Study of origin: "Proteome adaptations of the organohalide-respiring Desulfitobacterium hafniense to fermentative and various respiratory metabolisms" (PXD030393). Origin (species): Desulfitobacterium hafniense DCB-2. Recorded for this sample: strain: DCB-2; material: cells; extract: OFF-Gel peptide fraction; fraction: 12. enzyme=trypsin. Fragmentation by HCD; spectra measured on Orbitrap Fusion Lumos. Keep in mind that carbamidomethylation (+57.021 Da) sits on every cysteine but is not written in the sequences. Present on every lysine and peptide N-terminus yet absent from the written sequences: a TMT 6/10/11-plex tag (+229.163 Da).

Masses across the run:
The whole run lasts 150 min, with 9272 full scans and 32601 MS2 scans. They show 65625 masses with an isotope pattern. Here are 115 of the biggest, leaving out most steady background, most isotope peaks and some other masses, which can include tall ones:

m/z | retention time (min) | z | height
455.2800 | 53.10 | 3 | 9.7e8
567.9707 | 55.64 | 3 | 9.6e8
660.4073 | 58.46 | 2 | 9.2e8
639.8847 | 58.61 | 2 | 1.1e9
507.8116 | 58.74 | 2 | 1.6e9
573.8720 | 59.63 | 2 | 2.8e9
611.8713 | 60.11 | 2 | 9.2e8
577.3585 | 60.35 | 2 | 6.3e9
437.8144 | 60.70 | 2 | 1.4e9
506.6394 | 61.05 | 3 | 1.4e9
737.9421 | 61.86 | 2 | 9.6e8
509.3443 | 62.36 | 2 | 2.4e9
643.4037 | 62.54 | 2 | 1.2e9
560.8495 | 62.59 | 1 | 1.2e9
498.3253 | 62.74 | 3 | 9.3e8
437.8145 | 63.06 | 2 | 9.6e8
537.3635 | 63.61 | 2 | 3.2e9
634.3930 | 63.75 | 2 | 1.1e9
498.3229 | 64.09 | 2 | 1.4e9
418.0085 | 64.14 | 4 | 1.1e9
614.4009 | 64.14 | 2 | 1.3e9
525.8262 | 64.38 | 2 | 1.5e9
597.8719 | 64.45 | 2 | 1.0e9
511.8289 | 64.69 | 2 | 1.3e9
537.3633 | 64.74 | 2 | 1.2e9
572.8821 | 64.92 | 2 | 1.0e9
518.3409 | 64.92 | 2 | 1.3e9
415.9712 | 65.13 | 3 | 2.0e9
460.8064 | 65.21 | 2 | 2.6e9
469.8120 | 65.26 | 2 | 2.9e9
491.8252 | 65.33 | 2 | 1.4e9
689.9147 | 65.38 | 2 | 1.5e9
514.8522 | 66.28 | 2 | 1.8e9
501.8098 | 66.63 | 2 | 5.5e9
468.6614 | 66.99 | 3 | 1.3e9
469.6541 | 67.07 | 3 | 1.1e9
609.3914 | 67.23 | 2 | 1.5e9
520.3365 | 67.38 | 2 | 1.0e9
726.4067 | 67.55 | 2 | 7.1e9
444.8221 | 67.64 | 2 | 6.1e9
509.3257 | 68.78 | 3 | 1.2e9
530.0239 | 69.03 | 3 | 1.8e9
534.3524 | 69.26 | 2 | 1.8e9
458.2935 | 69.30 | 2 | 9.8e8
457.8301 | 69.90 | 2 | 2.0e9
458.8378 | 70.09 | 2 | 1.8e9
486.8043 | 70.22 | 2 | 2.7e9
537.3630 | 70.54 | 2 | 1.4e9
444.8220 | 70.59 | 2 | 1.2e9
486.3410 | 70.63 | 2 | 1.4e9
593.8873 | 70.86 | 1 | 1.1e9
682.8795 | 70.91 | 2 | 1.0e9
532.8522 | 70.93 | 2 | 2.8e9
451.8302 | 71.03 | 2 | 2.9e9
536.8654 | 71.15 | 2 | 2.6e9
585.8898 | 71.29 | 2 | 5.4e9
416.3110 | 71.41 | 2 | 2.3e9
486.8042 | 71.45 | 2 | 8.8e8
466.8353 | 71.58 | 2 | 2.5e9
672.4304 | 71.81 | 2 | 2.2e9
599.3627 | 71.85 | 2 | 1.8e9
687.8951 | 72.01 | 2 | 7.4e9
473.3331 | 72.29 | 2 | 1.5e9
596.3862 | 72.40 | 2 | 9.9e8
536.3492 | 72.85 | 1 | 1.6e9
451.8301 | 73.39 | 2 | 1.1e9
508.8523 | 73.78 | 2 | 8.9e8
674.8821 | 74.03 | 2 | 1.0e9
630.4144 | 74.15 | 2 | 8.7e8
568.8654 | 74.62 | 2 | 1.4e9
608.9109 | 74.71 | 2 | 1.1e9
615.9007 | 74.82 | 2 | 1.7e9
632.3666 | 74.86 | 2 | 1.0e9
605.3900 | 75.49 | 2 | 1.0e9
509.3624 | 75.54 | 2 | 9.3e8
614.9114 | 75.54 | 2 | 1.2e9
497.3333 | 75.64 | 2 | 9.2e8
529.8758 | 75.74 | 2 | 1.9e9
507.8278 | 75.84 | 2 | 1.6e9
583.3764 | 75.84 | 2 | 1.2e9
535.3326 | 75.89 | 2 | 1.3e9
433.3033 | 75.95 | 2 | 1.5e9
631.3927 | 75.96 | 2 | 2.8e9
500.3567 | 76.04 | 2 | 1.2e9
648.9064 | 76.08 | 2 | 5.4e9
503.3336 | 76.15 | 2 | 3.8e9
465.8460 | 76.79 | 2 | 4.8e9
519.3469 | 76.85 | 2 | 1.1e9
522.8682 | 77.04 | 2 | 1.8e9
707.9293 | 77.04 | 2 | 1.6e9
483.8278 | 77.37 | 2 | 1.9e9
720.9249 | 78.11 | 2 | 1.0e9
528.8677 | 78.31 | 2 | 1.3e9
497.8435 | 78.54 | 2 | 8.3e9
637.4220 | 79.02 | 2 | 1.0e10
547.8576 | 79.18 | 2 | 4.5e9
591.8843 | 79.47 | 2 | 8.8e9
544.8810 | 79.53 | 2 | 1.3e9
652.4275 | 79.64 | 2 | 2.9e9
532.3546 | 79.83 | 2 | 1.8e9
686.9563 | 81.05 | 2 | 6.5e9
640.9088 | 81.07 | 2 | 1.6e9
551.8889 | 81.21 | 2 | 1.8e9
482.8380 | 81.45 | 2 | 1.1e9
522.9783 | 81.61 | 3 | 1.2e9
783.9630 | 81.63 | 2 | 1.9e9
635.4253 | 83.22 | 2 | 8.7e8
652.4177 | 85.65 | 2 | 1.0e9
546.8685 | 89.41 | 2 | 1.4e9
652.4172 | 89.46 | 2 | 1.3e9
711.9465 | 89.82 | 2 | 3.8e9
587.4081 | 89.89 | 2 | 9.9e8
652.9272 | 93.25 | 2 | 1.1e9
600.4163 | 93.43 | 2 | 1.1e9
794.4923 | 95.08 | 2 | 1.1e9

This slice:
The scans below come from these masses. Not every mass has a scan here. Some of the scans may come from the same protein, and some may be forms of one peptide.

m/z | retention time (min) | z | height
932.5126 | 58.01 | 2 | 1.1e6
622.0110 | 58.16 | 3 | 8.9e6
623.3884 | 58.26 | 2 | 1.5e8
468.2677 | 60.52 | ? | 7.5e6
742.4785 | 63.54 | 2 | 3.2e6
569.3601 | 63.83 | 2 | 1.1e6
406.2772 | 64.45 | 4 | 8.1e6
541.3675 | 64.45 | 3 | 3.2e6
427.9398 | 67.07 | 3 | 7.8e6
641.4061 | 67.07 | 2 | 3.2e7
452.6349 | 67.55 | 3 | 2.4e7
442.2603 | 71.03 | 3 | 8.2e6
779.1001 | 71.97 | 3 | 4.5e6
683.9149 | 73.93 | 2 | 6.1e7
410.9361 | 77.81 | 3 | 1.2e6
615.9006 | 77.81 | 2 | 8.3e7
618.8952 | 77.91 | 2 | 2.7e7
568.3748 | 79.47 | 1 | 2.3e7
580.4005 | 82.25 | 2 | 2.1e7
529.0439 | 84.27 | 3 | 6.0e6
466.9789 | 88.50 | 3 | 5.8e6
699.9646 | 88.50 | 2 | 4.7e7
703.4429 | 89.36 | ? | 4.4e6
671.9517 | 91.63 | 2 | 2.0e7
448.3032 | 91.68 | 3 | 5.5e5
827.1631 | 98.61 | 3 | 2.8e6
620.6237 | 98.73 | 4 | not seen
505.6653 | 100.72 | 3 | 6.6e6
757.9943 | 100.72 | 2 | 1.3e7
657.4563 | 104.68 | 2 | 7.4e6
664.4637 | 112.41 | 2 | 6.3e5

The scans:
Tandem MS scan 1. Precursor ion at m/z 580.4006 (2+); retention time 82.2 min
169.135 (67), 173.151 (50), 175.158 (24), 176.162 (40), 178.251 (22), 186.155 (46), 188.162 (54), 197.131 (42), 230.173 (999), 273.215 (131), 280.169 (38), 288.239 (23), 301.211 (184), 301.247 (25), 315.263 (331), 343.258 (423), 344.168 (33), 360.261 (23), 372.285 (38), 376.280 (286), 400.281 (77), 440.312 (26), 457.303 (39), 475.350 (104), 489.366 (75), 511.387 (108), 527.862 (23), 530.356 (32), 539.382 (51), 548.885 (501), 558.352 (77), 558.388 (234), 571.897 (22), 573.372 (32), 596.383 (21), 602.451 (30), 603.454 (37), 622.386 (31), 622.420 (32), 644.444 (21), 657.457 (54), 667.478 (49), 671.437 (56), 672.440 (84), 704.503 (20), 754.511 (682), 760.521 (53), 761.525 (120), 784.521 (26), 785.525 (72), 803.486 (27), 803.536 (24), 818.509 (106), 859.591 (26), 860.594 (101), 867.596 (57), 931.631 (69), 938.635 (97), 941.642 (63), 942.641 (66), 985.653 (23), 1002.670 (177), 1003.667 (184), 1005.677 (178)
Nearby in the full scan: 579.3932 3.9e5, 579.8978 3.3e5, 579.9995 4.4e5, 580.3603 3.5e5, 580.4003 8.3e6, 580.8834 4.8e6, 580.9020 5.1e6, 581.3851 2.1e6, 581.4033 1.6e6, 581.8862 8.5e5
Sequence: AVGTLLK (more likely than not, 70%)
Protein: RNA binding S1 domain protein (Dhaf_2903, B8FYK3), if the peptide is right
Annotated peaks: intact tag 230.173, y1 376.280, b1 301.211, a1 273.215, b4 558.352, b2 400.281, y2 489.366, b5 671.437, y5 760.521, b3 457.303, a2 372.285, a4 530.356, y3 602.451, y6 859.591, b6 784.521

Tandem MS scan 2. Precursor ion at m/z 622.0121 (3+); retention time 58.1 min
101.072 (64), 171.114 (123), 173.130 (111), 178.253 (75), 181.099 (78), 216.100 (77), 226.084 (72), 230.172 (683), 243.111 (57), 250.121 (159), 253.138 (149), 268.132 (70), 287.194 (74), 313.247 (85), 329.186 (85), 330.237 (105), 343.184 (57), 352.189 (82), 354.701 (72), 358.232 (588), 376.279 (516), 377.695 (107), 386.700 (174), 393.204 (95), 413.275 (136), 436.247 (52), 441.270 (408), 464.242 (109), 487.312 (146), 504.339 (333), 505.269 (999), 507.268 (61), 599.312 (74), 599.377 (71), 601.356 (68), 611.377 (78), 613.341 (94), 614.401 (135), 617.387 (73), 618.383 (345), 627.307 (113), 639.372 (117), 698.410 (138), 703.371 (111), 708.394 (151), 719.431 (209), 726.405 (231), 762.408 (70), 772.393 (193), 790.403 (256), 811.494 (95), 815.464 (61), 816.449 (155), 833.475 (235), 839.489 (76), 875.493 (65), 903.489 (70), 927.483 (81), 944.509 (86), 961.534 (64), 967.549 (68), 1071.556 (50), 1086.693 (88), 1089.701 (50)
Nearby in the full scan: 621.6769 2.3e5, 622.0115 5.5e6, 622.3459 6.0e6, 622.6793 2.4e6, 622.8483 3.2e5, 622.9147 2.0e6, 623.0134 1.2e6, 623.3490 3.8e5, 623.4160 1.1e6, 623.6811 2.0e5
Sequence: GAM(ox)PTSLQNTNQK (almost certain, 99%)
Protein: Transcriptional regulator, AraC family (Dhaf_0011, B8FXX5)
Annotated peaks: b3 505.269, intact tag 230.172, b2 358.232, y1 376.279, b3-CH4SO 441.270, y3 618.383, y2 504.339, b6 790.403, y5 833.475, b6-CH4SO 726.405, y4 719.431, b6-H2O 772.393, y5-NH3 816.449, y2-NH3 487.312, b5-CH4SO 639.372, b5 703.371, a2 330.237, y6-NH3 944.509, internal SLQ 329.186, internal NT 216.100, b7-CH4SO 839.489, b1 287.194, b7 903.489, a6 762.408, y3-NH3 601.356, b8-CH4SO 967.549, a7 875.493, y6 961.534, immonium Q 101.072, y5-H2O 815.464, internal QN 243.111

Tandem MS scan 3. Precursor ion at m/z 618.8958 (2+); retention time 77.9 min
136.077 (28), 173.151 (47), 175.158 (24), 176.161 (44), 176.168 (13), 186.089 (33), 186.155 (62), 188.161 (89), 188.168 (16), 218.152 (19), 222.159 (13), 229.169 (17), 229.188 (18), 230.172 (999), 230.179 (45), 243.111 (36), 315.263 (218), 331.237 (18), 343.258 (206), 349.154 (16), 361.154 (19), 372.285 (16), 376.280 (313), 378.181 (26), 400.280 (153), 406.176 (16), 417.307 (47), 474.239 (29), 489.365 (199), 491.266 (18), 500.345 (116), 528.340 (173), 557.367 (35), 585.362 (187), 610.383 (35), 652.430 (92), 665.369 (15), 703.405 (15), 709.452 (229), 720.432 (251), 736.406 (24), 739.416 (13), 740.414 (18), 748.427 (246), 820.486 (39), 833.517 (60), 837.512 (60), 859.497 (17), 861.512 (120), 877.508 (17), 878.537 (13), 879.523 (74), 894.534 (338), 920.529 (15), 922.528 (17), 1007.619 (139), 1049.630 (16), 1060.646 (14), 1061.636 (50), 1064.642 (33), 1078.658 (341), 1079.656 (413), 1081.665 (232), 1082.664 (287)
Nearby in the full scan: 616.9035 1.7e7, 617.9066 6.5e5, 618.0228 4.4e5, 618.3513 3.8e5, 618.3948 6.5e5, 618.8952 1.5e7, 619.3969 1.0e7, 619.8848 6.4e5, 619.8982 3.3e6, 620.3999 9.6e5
Sequence: LGQGYLK (almost certain, 99%)
Protein: Peptidase M42 family protein (Dhaf_2767, B8FX72)
Annotated peaks: intact tag 230.172, y6 894.534, y1 376.280, a5 720.432, b5 748.427, y4 709.452, a1 315.263, b1 343.258, y2 489.365, b4 585.362, b3 528.340, b2 400.280, b6 861.512, a3 500.345, y3 652.430, y5 837.512, a6 833.517, y5-NH3 820.486, internal GQG 243.111, a4 557.367, precursor-NH3^2 610.383, internal GQ 186.089, immonium Y 136.077, y6-NH3 877.508, a2 372.285, internal GQGY 406.176, internal QGY 349.154

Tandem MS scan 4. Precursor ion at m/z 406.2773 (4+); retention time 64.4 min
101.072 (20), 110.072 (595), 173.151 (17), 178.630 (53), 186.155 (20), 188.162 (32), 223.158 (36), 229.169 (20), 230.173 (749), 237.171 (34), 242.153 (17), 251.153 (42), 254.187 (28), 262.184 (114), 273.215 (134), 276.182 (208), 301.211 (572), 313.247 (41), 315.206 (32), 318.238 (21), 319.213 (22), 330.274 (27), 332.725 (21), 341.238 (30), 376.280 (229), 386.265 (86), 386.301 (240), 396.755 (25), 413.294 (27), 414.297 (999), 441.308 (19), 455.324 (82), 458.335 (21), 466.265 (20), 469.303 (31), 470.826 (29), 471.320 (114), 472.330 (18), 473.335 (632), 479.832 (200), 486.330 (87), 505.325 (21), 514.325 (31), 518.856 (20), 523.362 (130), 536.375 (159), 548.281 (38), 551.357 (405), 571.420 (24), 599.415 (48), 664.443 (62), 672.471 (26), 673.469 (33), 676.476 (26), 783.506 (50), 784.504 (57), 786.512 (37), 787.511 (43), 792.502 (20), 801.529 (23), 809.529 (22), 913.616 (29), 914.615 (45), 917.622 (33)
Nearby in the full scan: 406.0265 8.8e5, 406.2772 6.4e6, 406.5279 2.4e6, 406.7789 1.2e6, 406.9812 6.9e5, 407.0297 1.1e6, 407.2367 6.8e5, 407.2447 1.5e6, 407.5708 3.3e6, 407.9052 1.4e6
Sequence: AIHLQKPK (almost certain, 99%)
Protein: Peptidase M42 family protein (Dhaf_2767, B8FX72)
Annotated peaks: b2 414.297, intact tag 230.173, y2 473.335, immonium H 110.072, b1 301.211, b3 551.357, a2 386.301, y1 376.280, b3^2 276.182, y4^2 479.832, y5^2 536.375, a1 273.215, a3 523.362, y4-NH3^2 471.320, internal QK 486.330, y2-H2O 455.324, b4 664.443, internal LQK 599.415, internal IH 251.153, internal IH-CO 223.158, y2^2 237.171, b5^2 396.755, internal QK-CO 458.335, b4^2 332.725, immonium Q 101.072, b5 792.502, internal LQ 242.153

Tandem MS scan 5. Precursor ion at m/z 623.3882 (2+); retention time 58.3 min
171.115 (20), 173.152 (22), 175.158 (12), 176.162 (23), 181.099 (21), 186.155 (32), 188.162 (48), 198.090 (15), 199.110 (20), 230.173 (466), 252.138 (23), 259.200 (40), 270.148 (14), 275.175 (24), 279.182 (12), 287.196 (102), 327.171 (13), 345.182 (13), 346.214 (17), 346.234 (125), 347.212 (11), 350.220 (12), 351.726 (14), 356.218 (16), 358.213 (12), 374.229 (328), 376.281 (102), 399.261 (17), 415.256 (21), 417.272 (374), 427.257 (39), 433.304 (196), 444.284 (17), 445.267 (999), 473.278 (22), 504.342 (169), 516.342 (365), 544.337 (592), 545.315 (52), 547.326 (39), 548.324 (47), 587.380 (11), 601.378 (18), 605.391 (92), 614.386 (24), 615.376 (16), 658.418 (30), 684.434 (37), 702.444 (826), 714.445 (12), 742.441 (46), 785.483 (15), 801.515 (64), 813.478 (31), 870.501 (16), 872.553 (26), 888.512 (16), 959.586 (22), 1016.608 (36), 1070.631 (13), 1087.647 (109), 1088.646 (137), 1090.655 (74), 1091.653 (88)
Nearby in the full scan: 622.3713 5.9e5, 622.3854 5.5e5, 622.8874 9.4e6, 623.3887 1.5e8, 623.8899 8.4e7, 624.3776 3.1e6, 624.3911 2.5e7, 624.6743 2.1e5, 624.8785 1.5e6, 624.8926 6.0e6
Sequence: GSAVPTAGK (almost certain, 99%)
Protein: PSP1 domain protein (Dhaf_0062, B8FY26)
Annotated peaks: b3 445.267, y5 702.444, b4 544.337, intact tag 230.173, a3 417.272, a4 516.342, b2 374.229, y2 433.304, y3 504.342, a2 346.234, y1 376.281, b1 287.196, y4 605.391, y6 801.515, b6 742.441, a1 259.200, b3-H2O 427.257, y5-H2O 684.434, b7 813.478, y7 872.553, precursor-H2O^2 614.386, internal PTA-H2O 252.138, y8 959.586, internal PT-H2O 181.099, internal PT 199.110, internal AV 171.115, b8 870.501, b2-H2O 356.218, a7 785.483, y5^2 351.726, internal PTA 270.148, internal PTAG 327.171, a6 714.445, y4-H2O 587.380

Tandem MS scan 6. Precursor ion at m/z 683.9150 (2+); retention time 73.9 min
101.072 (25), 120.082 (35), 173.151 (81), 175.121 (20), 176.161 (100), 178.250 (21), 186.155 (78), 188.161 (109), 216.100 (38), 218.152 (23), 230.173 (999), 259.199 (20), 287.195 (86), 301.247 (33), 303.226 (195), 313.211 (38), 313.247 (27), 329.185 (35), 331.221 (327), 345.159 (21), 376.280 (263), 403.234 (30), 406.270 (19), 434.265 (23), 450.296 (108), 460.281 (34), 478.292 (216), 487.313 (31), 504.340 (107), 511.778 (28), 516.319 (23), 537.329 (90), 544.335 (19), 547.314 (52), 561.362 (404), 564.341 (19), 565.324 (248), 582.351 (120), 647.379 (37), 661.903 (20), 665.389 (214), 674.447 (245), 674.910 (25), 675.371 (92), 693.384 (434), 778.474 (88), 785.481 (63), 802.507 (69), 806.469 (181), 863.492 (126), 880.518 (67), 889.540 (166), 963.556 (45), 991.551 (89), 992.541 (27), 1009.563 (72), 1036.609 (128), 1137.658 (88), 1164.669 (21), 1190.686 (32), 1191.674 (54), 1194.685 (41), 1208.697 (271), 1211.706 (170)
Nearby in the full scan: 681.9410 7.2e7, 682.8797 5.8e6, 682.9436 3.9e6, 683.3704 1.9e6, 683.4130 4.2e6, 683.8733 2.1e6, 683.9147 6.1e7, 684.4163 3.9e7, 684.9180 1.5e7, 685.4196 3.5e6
Sequence: TFSQLGQK (almost certain, 99%)
Protein: short-chain-enoyl-CoA hydratase (Dhaf_2856, B8FXG0)
Annotated peaks: intact tag 230.173, b4 693.384, y3 561.362, b1 331.221, y1 376.280, b3 565.324, y4 674.447, b2 478.292, a4 665.389, a1 303.226, b5 806.469, y6 889.540, y7 1036.609, b6 863.492, a2 450.296, y2 504.340, b4-H2O 675.371, a3 537.329, b7 991.551, a5 778.474, y5 802.507, y5-NH3 785.481, b3-H2O 547.314, a7 963.556, internal SQ 216.100, immonium F 120.082, internal SQL 329.185, b2-H2O 460.281, y2-NH3 487.313, precursor-H2O^2 674.910, immonium Q 101.072, y3-NH3 544.335

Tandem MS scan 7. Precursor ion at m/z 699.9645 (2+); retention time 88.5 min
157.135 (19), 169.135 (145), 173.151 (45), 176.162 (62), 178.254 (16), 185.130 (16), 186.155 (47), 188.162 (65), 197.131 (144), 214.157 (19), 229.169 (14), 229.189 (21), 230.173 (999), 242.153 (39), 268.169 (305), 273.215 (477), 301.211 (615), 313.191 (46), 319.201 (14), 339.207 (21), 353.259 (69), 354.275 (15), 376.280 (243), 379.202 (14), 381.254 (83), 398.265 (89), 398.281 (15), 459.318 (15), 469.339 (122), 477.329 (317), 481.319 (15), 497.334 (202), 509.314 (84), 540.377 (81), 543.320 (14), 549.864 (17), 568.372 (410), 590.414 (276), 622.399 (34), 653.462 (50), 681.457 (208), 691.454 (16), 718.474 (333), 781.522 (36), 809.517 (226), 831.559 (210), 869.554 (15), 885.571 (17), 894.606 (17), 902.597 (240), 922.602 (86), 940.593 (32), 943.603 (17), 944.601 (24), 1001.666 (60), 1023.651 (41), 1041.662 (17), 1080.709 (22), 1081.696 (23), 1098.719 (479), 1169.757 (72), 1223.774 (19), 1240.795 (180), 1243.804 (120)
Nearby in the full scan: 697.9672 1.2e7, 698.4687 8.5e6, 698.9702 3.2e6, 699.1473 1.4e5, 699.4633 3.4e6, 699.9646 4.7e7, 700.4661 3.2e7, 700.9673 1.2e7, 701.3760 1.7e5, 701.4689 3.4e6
Sequence: APVAIQLTK (almost certain, 99%)
Protein: short-chain-enoyl-CoA hydratase (Dhaf_2856, B8FXG0)
Annotated peaks: intact tag 230.173, b1 301.211, y8 1098.719, a1 273.215, b4 568.372, y4 718.474, y2 477.329, internal PVA 268.169, y3 590.414, y1 376.280, y6 902.597, b6 809.517, y5 831.559, b5 681.457, b3 497.334, internal PV-CO 169.135, internal PV 197.131, a3 469.339, b2 398.265, b7 922.602, internal PVAIQ 509.314, internal PVAI 381.254, a4 540.377, y7 1001.666, a5 653.462, internal AIQ 313.191, b8 1023.651, internal IQ 242.153, a6 781.522, internal PVAIQL 622.399, y8-NH3 1081.696, y8-H2O 1080.709, internal AI-CO 157.135, internal IQ-CO 214.157, y8^2 549.864, a7 894.606, y6-NH3 885.571, precursor-NH3^2 691.454, internal AI 185.130, y2-H2O 459.318

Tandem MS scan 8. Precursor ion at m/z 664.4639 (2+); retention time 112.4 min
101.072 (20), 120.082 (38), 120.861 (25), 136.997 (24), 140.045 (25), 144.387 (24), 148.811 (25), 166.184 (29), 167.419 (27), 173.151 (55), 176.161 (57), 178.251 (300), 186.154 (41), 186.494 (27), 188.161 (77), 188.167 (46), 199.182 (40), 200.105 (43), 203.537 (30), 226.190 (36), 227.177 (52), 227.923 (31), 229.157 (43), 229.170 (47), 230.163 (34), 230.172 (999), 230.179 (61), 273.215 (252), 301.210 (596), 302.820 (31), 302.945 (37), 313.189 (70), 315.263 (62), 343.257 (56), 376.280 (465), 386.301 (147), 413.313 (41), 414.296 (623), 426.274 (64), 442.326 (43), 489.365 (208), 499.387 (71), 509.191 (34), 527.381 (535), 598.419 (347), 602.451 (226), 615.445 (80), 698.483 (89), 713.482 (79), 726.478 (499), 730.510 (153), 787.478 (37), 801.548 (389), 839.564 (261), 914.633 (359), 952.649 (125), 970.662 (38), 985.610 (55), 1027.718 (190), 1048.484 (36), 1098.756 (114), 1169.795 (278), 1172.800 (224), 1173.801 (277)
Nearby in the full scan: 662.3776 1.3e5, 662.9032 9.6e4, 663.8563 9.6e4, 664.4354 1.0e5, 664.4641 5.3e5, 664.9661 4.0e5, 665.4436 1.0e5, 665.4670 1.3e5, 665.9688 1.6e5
Sequence: AILAQLLK (almost certain, 99%)
Protein: Peptidase M42 family protein (Dhaf_2767, B8FX72)
Annotated peaks: intact tag 230.172, b2 414.296, b1 301.210, b3 527.381, b5 726.478, y1 376.280, y5 801.548, y6 914.633, b4 598.419, b6 839.564, a1 273.215, y3 602.451, y2 489.365, y7 1027.718, y4 730.510, a2 386.301, b7 952.649, a5 698.483, y4-NH3 713.482, a3 499.387, internal LAQ 313.189, internal ILAQ 426.274, internal IL 227.177, internal AQ 200.105, internal IL-CO 199.182, immonium Q 101.072

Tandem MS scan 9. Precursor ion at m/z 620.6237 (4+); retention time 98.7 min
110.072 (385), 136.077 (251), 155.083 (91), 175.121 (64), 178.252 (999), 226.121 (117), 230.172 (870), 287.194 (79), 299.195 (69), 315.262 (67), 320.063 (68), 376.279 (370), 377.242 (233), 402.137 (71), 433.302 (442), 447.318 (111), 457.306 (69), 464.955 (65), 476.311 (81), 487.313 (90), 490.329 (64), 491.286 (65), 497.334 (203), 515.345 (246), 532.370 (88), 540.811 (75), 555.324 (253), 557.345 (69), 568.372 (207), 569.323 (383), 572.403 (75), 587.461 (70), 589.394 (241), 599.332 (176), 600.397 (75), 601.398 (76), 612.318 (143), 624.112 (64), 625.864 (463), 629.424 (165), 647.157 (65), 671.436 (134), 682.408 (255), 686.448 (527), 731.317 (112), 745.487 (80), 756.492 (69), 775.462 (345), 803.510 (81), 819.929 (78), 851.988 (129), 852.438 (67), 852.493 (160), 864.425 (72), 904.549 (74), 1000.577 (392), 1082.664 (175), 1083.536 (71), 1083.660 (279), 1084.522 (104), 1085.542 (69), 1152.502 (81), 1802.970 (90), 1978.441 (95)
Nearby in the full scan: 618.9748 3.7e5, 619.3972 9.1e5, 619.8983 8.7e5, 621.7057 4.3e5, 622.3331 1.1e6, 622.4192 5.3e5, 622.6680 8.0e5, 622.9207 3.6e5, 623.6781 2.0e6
Sequence: LATPYPQHIIIYGPPGVGK (almost certain, 99%)
Protein: endopeptidase La (Dhaf_4930, B8G0I8)
Annotated peaks: intact tag 230.172, y5 686.448, b9^2 625.864, y2 433.302, b7 1000.577, immonium H 110.072, b8^2 569.323, y1 376.279, b5 775.462, b10^2 682.408, immonium Y 136.077, b3 515.345, y4 589.394, b3-H2O 497.334, internal PQ 226.121, internal GP 155.083, y3 532.370, a1 315.262

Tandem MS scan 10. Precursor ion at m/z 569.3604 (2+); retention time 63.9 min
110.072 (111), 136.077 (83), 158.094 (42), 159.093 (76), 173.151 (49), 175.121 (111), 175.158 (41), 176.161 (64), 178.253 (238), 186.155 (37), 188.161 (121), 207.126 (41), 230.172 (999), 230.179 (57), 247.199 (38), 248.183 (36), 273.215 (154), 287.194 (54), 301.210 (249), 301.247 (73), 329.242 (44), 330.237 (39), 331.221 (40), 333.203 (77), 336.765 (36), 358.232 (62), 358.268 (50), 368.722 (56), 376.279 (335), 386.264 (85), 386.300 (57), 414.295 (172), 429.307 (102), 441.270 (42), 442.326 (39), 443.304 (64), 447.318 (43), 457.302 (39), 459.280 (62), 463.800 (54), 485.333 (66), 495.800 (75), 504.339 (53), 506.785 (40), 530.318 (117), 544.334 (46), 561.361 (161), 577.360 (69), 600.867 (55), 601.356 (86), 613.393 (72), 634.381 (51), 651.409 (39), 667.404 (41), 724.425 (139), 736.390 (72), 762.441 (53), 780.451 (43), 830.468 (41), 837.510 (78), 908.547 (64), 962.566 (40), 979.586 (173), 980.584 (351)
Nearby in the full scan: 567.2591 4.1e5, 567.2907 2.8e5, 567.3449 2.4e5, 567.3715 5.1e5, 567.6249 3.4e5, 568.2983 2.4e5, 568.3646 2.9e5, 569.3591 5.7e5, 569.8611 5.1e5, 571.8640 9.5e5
Sequence: ALYGAGK (more likely than not, 70%)
Protein: M23ase beta-sheet core domain-containing protein (DSY4544, Q24NQ9), if the peptide is right
Annotated peaks: intact tag 230.172, y1 376.279, b1 301.210, b2 414.295, y4 561.361, a1 273.215, y5 724.425, immonium Y 136.077, y6 837.510, b3 577.360, a2 386.300, y3 504.339, b6 762.441, b4 634.381, y1-H2O 358.268, y4-NH3 544.334

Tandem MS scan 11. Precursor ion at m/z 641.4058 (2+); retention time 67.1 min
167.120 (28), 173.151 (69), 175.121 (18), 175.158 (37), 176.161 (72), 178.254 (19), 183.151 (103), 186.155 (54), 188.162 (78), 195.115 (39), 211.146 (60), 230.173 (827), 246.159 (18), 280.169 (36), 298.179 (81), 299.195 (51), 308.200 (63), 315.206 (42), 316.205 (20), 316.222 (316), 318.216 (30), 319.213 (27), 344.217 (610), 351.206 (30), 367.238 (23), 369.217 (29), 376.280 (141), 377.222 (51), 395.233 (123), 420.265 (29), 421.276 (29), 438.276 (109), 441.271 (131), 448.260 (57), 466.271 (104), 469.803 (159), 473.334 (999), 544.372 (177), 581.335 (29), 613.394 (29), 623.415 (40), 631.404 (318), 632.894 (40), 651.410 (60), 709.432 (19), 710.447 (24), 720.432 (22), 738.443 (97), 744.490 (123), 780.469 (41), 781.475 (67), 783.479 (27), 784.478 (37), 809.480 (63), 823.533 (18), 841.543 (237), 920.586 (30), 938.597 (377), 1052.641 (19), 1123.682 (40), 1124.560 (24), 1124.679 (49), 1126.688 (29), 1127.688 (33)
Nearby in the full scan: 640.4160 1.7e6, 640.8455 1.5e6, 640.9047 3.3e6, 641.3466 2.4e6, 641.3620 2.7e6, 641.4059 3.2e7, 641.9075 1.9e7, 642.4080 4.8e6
Sequence: NPPLSAPK (almost certain, 99%)
Protein: Peptidase M42 family protein (Dhaf_2767, B8FX72)
Annotated peaks: y2 473.334, intact tag 230.173, b1 344.217, y7 938.597, y4 631.404, a1 316.222, y6 841.543, y3 544.372, y7^2 469.803, y1 376.280, b2 441.271, internal PPLS 395.233, y5 744.490, internal PPLSA 466.271, internal PL-CO 183.151, b5 738.443, internal PLS 298.179, b6 809.480, internal PPL 308.200, b4 651.410, internal PL 211.146, precursor-NH3^2 632.894, a4 623.415, internal PP 195.115, internal PLS-H2O 280.169, y7-H2O 920.586, y4-H2O 613.394, internal PLSA 369.217, y6^2 421.276, internal PP-CO 167.120, a5 710.447, b5-H2O 720.432, y4^2 316.205, y6-H2O 823.533

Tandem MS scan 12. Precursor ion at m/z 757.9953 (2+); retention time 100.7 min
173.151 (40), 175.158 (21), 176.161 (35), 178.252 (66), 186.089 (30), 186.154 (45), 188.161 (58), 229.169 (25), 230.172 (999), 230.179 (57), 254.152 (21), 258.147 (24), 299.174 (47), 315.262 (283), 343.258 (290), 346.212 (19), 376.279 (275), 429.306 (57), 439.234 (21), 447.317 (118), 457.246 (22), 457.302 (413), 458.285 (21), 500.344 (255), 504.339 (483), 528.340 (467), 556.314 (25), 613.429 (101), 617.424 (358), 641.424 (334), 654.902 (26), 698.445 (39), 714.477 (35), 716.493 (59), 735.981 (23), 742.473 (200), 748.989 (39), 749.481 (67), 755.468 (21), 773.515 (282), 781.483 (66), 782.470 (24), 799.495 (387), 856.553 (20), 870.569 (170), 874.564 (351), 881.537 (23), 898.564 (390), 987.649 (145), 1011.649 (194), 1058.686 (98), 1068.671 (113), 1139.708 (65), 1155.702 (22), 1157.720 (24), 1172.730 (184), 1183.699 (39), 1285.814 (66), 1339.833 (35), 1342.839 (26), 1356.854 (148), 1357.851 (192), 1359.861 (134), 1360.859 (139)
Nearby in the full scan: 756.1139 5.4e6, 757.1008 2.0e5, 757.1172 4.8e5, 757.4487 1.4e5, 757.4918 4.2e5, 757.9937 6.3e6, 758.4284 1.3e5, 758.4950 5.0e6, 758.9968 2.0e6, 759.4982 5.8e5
Sequence: INALTGVIGAK (almost certain, 99%)
Protein: Peptidase M42 family protein (Dhaf_2767, B8FX72)
Annotated peaks: intact tag 230.172, y3 504.339, b3 528.340, b2 457.302, b7 898.564, b6 799.495, y4 617.424, y7 874.564, b4 641.424, b1 343.258, a1 315.262, y6 773.515, y1 376.279, a3 500.344, b5 742.473, b8 1011.649, y10 1172.730, a7 870.569, y8 987.649, y2 447.317, b9 1068.671, a4 613.429, y9 1058.686, precursor-NH3^2 749.481, b6-H2O 781.483, b10 1139.708, y5 716.493, a2 429.306, internal NAL 299.174, precursor-H2O^2 748.989, a5 714.477, internal NA 186.089, internal TGV 258.147, b6-NH3 782.470, b7-NH3 881.537, y10-NH3 1155.702, y7-H2O 856.553

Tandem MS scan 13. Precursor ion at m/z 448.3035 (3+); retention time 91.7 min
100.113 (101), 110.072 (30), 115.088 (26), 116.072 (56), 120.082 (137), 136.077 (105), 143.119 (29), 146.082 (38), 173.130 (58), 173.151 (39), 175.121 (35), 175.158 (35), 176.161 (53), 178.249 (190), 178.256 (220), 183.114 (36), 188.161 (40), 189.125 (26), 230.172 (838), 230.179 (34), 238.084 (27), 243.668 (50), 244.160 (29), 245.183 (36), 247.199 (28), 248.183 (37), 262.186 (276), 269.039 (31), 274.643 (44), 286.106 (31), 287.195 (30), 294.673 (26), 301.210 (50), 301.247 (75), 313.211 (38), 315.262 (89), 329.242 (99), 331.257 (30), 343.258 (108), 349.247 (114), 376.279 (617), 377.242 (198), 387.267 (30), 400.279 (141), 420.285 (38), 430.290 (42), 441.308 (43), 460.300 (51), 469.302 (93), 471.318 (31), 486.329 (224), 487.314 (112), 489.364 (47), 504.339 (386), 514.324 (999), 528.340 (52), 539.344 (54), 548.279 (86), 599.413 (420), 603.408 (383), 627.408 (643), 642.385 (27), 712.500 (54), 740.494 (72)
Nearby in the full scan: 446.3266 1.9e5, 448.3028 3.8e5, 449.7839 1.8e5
Sequence: IGNLIVQK (almost certain, 99%)
Protein: Peptidase M42 family protein (Dhaf_2767, B8FX72)
Annotated peaks: b3 514.324, intact tag 230.172, b4 627.408, y1 376.279, a4 599.413, y2 504.339, y3 603.408, a3 486.329, b2 400.279, y2-NH3 487.314, b1 343.258, a1 315.262, b5 740.494, a5 712.500, y2-NH3^2 244.160

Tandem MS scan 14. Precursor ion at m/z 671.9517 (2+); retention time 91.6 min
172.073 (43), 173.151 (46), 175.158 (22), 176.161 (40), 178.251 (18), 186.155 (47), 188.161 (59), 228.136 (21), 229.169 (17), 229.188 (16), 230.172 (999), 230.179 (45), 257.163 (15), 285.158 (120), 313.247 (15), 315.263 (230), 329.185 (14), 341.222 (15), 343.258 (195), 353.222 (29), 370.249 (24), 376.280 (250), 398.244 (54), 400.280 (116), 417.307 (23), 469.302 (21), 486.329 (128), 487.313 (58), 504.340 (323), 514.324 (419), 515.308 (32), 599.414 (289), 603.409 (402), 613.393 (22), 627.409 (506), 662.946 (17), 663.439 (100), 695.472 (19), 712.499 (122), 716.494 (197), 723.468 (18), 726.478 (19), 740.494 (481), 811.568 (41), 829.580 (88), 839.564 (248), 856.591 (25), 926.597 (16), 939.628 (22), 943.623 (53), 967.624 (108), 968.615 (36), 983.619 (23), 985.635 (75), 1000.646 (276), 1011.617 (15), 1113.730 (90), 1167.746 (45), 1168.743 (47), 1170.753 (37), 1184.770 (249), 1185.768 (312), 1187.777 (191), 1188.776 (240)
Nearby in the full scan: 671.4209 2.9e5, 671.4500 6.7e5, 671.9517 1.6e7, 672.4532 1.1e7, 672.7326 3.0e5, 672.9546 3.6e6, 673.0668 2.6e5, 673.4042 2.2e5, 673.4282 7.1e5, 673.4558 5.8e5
Same neutral mass as scan 13, in a different charge state and at about the same time. Shared peaks include that scan's b1, b2, b3, b4, b5, y1, y2 and y3.
Sequence: IGNLIVQK (almost certain, 99%)
Protein: Peptidase M42 family protein (Dhaf_2767, B8FX72)
Annotated peaks: intact tag 230.172, b4 627.409, b5 740.494, b3 514.324, y3 603.409, y2 504.340, a4 599.414, y7 1000.646, y1 376.280, b6 839.564, a1 315.263, y4 716.494, b1 343.258, a3 486.329, a5 712.499, internal GNL 285.158, b2 400.280, b7 967.624, precursor-NH3^2 663.439, y5 829.580, y2-NH3 487.313, internal GNLI 398.244, y6 943.623, internal GN 172.073, a6 811.568, y7-NH3 983.619, a7 939.628, internal NL 228.136, b5-NH3 723.468, precursor-H2O^2 662.946, y6-NH3 926.597, internal NLI 341.222

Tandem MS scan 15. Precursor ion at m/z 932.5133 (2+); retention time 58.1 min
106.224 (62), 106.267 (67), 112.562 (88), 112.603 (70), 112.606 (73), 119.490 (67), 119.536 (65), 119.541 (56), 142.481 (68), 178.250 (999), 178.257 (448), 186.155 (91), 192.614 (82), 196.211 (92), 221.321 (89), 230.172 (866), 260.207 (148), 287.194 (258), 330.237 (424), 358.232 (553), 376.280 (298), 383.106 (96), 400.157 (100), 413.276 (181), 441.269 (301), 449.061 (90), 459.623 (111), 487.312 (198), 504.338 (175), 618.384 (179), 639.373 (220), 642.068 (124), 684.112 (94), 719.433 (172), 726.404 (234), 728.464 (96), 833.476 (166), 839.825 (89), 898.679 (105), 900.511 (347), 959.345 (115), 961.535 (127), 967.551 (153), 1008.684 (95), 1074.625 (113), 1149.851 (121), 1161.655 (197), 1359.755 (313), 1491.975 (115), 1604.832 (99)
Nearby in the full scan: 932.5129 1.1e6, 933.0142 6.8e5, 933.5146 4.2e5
The same neutral mass as scan 2, in a different charge state and at about the same time. Shared peaks include scan 2's b1, b2, y1, y2, y3, y4, y5 and y6.
Sequence: GAM(ox)PTSLQNTNQK (almost certain, 99%)
Protein: Transcriptional regulator, AraC family (Dhaf_0011, B8FXX5)
Annotated peaks: intact tag 230.172, b2 358.232, a2 330.237, precursor-CH4SO^2 900.511, y10 1359.755, b3-CH4SO 441.269, y1 376.280, b1 287.194, b6-CH4SO 726.404, b5-CH4SO 639.373, y2-NH3 487.312, y8 1161.655, y3 618.384, y2 504.338, y4 719.433, y5 833.476, b8-CH4SO 967.551, y6 961.535, y7 1074.625

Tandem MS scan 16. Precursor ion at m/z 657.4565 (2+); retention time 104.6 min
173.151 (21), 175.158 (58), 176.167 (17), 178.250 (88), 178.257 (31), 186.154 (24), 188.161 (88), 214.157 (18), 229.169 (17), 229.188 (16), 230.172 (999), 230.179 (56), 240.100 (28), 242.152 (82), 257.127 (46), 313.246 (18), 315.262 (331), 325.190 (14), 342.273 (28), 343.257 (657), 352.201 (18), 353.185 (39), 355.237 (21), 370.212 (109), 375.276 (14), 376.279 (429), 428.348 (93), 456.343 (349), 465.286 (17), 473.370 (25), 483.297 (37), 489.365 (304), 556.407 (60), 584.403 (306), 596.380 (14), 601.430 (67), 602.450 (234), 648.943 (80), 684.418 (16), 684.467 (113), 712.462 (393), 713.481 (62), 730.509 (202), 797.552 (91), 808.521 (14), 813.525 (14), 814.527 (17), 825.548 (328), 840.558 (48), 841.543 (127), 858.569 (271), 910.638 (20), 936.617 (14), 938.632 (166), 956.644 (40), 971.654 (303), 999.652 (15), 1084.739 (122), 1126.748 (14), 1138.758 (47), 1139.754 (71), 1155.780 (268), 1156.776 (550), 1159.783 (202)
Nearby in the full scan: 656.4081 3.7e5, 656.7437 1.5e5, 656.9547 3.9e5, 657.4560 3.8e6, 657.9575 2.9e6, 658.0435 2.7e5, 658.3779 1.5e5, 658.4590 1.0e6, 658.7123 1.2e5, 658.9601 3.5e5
Sequence: LIQQLLK (almost certain, 99%)
Protein: Methyl-accepting chemotaxis sensory transducer with Cache sensor (Dhaf_3478, B8FQ35)
Annotated peaks: intact tag 230.172, b1 343.257, y1 376.279, b4 712.462, b2 456.343, a1 315.262, b5 825.548, b3 584.403, y2 489.365, y6 971.654, y5 858.569, y3 602.450, y4 730.509, b6 938.632, y5-NH3 841.543, a4 684.467, internal IQQ 370.212, a2 428.348, a5 797.552, internal IQ 242.152, precursor-NH3^2 648.943, y4-NH3 713.481, a3 556.407, internal QQ 257.127, internal IQQL 483.297, internal QLL 355.237, a6 910.638, internal IQ-CO 214.157, b5-NH3 808.521

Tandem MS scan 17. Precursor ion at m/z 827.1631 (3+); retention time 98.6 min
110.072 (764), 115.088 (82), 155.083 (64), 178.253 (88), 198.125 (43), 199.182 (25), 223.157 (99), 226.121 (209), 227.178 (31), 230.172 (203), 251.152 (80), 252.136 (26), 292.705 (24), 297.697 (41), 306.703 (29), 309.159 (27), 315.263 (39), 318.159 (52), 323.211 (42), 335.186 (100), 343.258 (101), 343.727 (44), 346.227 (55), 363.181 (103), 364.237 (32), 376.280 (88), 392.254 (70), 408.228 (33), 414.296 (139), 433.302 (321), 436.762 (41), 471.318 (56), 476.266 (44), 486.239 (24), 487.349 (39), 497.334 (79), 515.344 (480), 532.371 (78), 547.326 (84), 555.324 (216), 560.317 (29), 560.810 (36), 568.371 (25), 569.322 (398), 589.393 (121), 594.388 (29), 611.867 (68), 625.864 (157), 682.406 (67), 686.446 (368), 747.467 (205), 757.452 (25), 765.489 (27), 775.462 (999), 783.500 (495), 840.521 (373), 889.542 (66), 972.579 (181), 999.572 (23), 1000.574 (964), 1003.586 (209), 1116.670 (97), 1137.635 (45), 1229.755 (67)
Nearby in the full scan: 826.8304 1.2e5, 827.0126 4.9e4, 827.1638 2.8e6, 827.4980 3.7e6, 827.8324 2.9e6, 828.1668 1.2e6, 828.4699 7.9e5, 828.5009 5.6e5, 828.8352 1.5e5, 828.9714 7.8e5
Same neutral mass as scan 9, at another charge and at about the same time. The peaks in common include scan 9's b8^2, b9^2, b10^2, y1, y2, y3, y4 and y5.
Sequence: LATPYPQHIIIYGPPGVGK (almost certain, 99%)
Protein: endopeptidase La (Dhaf_4930, B8G0I8)
Annotated peaks: b5 775.462, b7 1000.574, immonium H 110.072, y6 783.500, b3 515.344, b8^2 569.322, y7 840.521, y5 686.446, y2 433.302, y8 1003.586, internal PQ 226.121, a5 747.467, intact tag 230.172, a7 972.579, b9^2 625.864, b2 414.296, y4 589.393, internal PQH 363.181, b1 343.258, internal HI-CO 223.157, y9 1116.670, y1 376.280, internal HI 251.152, b3-H2O 497.334, y3 532.371, y6^2 392.254, y10 1229.755, b10^2 682.406, internal GP 155.083, b8 1137.635, y5^2 343.727, internal PQHI 476.266, internal PQ-CO 198.125, a1 315.263, a3 487.349, b8-NH3^2 560.810, internal PPGVG 408.228, internal HII 364.237, internal II 227.178, b8-H2O^2 560.317, b4-H2O 594.388, internal GPPG 309.159, internal GPP 252.136, internal II-CO 199.182, b5-H2O 757.452, internal PYPQ 486.239

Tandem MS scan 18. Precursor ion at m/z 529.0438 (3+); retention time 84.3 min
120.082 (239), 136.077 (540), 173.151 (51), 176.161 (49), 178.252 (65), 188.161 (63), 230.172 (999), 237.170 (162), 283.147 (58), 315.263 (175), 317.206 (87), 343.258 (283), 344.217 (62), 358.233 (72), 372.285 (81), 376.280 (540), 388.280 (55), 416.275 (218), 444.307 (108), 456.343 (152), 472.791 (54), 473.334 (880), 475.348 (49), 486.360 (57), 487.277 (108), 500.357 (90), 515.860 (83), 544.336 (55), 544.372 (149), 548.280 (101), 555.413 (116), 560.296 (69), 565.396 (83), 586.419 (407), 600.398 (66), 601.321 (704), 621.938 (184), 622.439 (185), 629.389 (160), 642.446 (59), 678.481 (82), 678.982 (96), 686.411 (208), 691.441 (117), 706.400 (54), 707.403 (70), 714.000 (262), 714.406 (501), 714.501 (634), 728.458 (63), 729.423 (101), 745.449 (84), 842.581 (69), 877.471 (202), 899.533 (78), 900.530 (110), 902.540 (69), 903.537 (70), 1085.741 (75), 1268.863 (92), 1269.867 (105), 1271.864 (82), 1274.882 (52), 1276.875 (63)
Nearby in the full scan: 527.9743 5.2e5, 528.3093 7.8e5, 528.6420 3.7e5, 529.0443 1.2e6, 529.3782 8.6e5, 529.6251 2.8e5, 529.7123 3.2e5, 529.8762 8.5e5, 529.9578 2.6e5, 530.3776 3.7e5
Sequence: ILVSKPLK (highly likely, 95%)
Protein: Peptidase M42 family protein (Dhaf_2767, B8FX72)
Annotated peaks: intact tag 230.172, y1 376.280, y3 586.419, b1 343.258, y7^2+i 622.439, y7^2 621.938, a1 315.263, b2 456.343, b3 555.413, b5^2 500.357, y6^2 565.396, y5^2 515.860, b4 642.446

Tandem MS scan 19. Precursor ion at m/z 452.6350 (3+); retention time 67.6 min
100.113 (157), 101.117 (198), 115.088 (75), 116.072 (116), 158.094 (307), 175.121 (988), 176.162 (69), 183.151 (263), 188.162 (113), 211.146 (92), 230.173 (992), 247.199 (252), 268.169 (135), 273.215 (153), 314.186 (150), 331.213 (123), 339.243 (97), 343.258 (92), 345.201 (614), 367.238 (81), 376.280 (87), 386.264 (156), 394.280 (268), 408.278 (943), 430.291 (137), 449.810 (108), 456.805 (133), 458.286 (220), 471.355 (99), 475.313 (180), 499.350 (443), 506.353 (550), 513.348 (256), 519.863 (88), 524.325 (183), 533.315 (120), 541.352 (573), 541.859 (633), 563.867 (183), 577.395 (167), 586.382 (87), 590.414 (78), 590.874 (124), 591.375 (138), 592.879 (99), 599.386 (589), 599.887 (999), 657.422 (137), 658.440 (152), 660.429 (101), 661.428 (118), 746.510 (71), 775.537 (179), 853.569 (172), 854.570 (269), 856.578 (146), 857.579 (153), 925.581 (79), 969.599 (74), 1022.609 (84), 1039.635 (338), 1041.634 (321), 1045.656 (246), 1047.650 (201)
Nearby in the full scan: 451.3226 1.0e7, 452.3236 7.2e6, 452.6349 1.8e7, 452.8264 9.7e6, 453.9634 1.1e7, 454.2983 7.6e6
Sequence: DIKPIGVR (almost certain, 99%)
Protein: Hydrogenase (NiFe) small subunit HydA (Dhaf_2743, B8FWF7)
Annotated peaks: intact tag 230.173, y1 175.121, b3^2 408.278, b6^2 541.859, b1 345.201, y5 541.352, y7^2 506.353, y1-NH3 158.094, b5^2 513.348, b2 458.286, y5-NH3 524.325, y3-NH3 314.186, a2 430.291, internal PIG 268.169, b4^2 456.805, y3 331.213, y6^2 449.810, internal PIGV 367.238

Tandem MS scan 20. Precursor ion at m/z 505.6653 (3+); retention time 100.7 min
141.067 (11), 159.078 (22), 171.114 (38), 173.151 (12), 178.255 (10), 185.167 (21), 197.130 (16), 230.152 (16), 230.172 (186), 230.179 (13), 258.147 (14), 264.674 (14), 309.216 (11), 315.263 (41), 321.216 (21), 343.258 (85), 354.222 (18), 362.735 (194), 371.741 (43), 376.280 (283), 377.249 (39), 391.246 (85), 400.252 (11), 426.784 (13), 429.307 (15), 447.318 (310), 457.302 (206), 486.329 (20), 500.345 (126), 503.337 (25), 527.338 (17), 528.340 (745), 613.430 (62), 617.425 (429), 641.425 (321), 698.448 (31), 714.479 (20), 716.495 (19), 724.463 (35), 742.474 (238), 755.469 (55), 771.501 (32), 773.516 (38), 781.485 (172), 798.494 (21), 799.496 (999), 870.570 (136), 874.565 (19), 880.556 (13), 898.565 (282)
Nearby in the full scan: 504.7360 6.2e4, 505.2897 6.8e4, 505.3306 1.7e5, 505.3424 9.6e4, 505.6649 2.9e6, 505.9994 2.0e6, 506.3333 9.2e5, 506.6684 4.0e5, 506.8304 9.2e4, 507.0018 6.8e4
The same neutral mass as scan 12, in a different charge state and at about the same time. Recurring here: that scan's b6, b7, y1, y2, y4, y5, y6 and y7.
Sequence: INALTGVIGAK (almost certain, 99%)
Protein: Peptidase M42 family protein (Dhaf_2767, B8FX72)
Annotated peaks: b6 799.496, b3 528.340, y4 617.425, b4 641.425, y2 447.318, y1 376.280, b7 898.565, b5 742.474, b2 457.302, intact tag 230.172, b6-H2O 781.485, a7 870.570, a3 500.345, b1 343.258, a4 613.430, a1 315.263, y6 773.516, internal IG 171.114, b5-H2O 724.463, a6 771.501, internal TG 159.078, a5 714.479, y3-H2O 486.329, y7 874.565, y5 716.495, a2 429.307, internal TGV 258.147, b7-H2O 880.556, internal TG-H2O 141.067, y4^2 309.216

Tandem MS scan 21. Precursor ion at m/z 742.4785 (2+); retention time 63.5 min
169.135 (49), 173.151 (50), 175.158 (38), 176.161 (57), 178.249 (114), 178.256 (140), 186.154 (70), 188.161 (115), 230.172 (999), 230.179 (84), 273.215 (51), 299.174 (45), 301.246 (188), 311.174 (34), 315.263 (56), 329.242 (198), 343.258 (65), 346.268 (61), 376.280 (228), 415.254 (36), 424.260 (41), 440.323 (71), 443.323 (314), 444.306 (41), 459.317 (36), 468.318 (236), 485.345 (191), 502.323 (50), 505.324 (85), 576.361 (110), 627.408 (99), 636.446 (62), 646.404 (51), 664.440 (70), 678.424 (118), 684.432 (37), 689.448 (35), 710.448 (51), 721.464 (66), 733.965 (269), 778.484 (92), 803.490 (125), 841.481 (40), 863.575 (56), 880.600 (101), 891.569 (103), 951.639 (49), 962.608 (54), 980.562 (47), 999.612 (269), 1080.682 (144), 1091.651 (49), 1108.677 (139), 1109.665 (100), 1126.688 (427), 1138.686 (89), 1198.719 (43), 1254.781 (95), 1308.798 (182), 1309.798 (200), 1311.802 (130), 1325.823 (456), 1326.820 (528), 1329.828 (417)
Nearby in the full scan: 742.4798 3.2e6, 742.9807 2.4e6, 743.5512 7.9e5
Sequence: VRPVGGIAEK (almost certain, 99%)
Protein: endopeptidase La (Dhaf_4930, B8G0I8)
Annotated peaks: intact tag 230.172, precursor-NH3^2 733.965, y8 999.612, b2-NH3 468.318, y1 376.280, b1 329.242, b2 485.345, a1 301.246, a9 1080.682, b9 1108.677, y6 803.490, y3 576.361, b7-NH3 891.569, b6-NH3 778.484, y9-NH3 1138.686, y2 505.324, b4-NH3 664.440, b5-NH3 721.464, b8-NH3 962.608, b9-NH3 1091.651, internal GGIA 299.174, internal PVGGI 424.260, y4 689.448, internal PVGG 311.174

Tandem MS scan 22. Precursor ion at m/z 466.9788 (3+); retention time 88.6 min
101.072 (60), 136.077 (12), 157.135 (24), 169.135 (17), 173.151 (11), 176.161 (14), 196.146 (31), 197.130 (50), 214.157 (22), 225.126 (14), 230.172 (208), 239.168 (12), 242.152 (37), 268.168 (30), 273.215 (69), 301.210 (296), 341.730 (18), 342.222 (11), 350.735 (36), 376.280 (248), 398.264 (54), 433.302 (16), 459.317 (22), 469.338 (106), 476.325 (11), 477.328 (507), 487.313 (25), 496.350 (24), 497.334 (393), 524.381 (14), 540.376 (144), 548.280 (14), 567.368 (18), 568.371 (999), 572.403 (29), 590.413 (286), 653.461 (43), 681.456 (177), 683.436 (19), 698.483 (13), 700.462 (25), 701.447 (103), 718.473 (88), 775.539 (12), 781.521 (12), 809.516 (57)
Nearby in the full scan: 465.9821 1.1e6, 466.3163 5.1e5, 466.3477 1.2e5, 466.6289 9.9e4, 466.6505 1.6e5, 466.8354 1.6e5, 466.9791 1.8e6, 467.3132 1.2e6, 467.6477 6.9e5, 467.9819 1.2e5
The same neutral mass as scan 7, in a different charge state and at about the same time. The peaks in common include that scan's b3, b4, b5, b6, y1, y2, y3 and y4.
Sequence: APVAIQLTK (almost certain, 99%)
Protein: short-chain-enoyl-CoA hydratase (Dhaf_2856, B8FXG0)
Annotated peaks: b4 568.371, y2 477.328, b3 497.334, b1 301.210, y3 590.413, y1 376.280, intact tag 230.172, b5 681.456, a4 540.376, a3 469.338, y4-NH3 701.447, y4 718.473, a1 273.215, immonium Q 101.072, b6 809.516, b2 398.264, internal PV 197.130, a5 653.461, internal IQ 242.152, y4-H2O^2 350.735, internal PVA 268.168, y3-H2O 572.403, y4-H2O 700.462, y2-H2O 459.317, internal IQ-CO 214.157, internal PV-CO 169.135, a6 781.521, y2^2 239.168

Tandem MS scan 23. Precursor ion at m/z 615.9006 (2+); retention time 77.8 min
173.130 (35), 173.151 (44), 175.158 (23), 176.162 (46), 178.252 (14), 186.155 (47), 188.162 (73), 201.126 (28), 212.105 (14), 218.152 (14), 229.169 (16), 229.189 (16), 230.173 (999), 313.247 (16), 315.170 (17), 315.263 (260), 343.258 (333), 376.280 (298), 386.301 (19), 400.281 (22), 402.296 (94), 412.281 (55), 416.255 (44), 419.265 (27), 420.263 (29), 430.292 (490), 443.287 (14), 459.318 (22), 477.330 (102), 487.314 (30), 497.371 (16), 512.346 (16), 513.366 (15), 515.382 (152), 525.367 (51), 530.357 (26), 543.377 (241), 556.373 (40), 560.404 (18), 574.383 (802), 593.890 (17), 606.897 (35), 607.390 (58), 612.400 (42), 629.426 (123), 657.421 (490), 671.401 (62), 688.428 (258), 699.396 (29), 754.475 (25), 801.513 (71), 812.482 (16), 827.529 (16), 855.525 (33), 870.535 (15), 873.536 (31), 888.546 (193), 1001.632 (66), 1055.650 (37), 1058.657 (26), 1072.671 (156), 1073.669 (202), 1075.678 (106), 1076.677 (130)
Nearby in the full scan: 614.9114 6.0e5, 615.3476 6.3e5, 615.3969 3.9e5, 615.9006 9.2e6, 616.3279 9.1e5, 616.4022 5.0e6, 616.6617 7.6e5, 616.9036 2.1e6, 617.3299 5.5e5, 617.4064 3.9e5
Sequence: LSLNPTK (almost certain, 99%)
Protein: PSP1 domain protein (Dhaf_0062, B8FY26)
Annotated peaks: intact tag 230.173, y3 574.383, b4 657.421, b2 430.292, b1 343.258, y1 376.280, a1 315.263, y4 688.428, b3 543.377, y6 888.546, a3 515.382, a4 629.426, y2 477.330, a2 402.296, y5 801.513, y4-NH3 671.401, precursor-NH3^2 607.390, b2-H2O 412.281, b3-H2O 525.367, y3-H2O 556.373, internal SL-CO 173.130, precursor-H2O^2 606.897, b6 855.525, internal SL 201.126, b5 754.475, y2-H2O 459.318, internal SLN 315.170, a6 827.529, y6-H2O 870.535, internal NP 212.105

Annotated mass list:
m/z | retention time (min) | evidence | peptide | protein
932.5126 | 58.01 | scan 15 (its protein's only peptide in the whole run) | GAM(ox)PTSLQNTNQK | Transcriptional regulator, AraC family (B8FXX5) (rests on one peptide)
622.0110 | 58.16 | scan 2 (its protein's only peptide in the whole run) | GAM(ox)PTSLQNTNQK | Transcriptional regulator, AraC family (B8FXX5) (rests on one peptide)
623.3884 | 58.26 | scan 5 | GSAVPTAGK | PSP1 domain protein (B8FY26)
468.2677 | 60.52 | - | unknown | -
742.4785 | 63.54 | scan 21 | VRPVGGIAEK | endopeptidase La (B8G0I8)
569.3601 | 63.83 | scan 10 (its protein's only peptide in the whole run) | ALYGAGK (uncertain) | M23ase beta-sheet core domain-containing protein (Q24NQ9), if the peptide is right (rests on one peptide)
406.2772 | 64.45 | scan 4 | AIHLQKPK | Peptidase M42 family protein (B8FX72)
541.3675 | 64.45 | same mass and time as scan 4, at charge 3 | AIHLQKPK | Peptidase M42 family protein (B8FX72)
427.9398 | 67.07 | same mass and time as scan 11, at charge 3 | NPPLSAPK | Peptidase M42 family protein (B8FX72)
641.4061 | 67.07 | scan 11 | NPPLSAPK | Peptidase M42 family protein (B8FX72)
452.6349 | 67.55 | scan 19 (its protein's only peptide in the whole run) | DIKPIGVR | Hydrogenase (NiFe) small subunit HydA (B8FWF7) (rests on one peptide)
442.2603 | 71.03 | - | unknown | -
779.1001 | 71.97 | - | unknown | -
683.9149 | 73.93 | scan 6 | TFSQLGQK | short-chain-enoyl-CoA hydratase (B8FXG0)
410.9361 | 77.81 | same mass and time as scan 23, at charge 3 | LSLNPTK | PSP1 domain protein (B8FY26)
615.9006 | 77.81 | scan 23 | LSLNPTK | PSP1 domain protein (B8FY26)
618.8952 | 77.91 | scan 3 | LGQGYLK | Peptidase M42 family protein (B8FX72)
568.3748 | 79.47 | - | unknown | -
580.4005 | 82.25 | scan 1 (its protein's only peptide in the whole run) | AVGTLLK (uncertain) | RNA binding S1 domain protein (B8FYK3), if the peptide is right (rests on one peptide)
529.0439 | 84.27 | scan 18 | ILVSKPLK | Peptidase M42 family protein (B8FX72)
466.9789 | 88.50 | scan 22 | APVAIQLTK | short-chain-enoyl-CoA hydratase (B8FXG0)
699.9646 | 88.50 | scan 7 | APVAIQLTK | short-chain-enoyl-CoA hydratase (B8FXG0)
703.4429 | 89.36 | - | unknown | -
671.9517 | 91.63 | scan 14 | IGNLIVQK | Peptidase M42 family protein (B8FX72)
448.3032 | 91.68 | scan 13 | IGNLIVQK | Peptidase M42 family protein (B8FX72)
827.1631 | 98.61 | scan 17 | LATPYPQHIIIYGPPGVGK | endopeptidase La (B8G0I8)
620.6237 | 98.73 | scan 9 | LATPYPQHIIIYGPPGVGK | endopeptidase La (B8G0I8)
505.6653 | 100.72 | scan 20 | INALTGVIGAK | Peptidase M42 family protein (B8FX72)
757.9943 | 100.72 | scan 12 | INALTGVIGAK | Peptidase M42 family protein (B8FX72)
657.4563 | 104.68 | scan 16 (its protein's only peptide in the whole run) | LIQQLLK | Methyl-accepting chemotaxis sensory transducer with Cache sensor (B8FQ35) (rests on one peptide)
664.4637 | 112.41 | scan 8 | AILAQLLK | Peptidase M42 family protein (B8FX72)

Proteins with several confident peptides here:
- Scans 3, 4, 8, 11, 12, 13, 14, 18 and 20: 7 peptides of Peptidase M42 family protein (Dhaf_2767, B8FX72). These scans cover residues 39-54, 89-115, 157-163 and 174-181 of its 339 residues.
- Scans 5 and 23: 2 peptides of PSP1 domain protein (Dhaf_0062, B8FY26). These scans cover residues 187-193 and 254-262 of its 282 residues.
- Scans 6, 7 and 22: 2 peptides of short-chain-enoyl-CoA hydratase (Dhaf_2856, B8FXG0). These scans cover residues 81-88 and 203-211 of its 260 residues.
- Scans 9, 17 and 21: 2 peptides of endopeptidase La (Dhaf_4930, B8G0I8). These scans cover residues 212-230 and 597-606 of its 652 residues.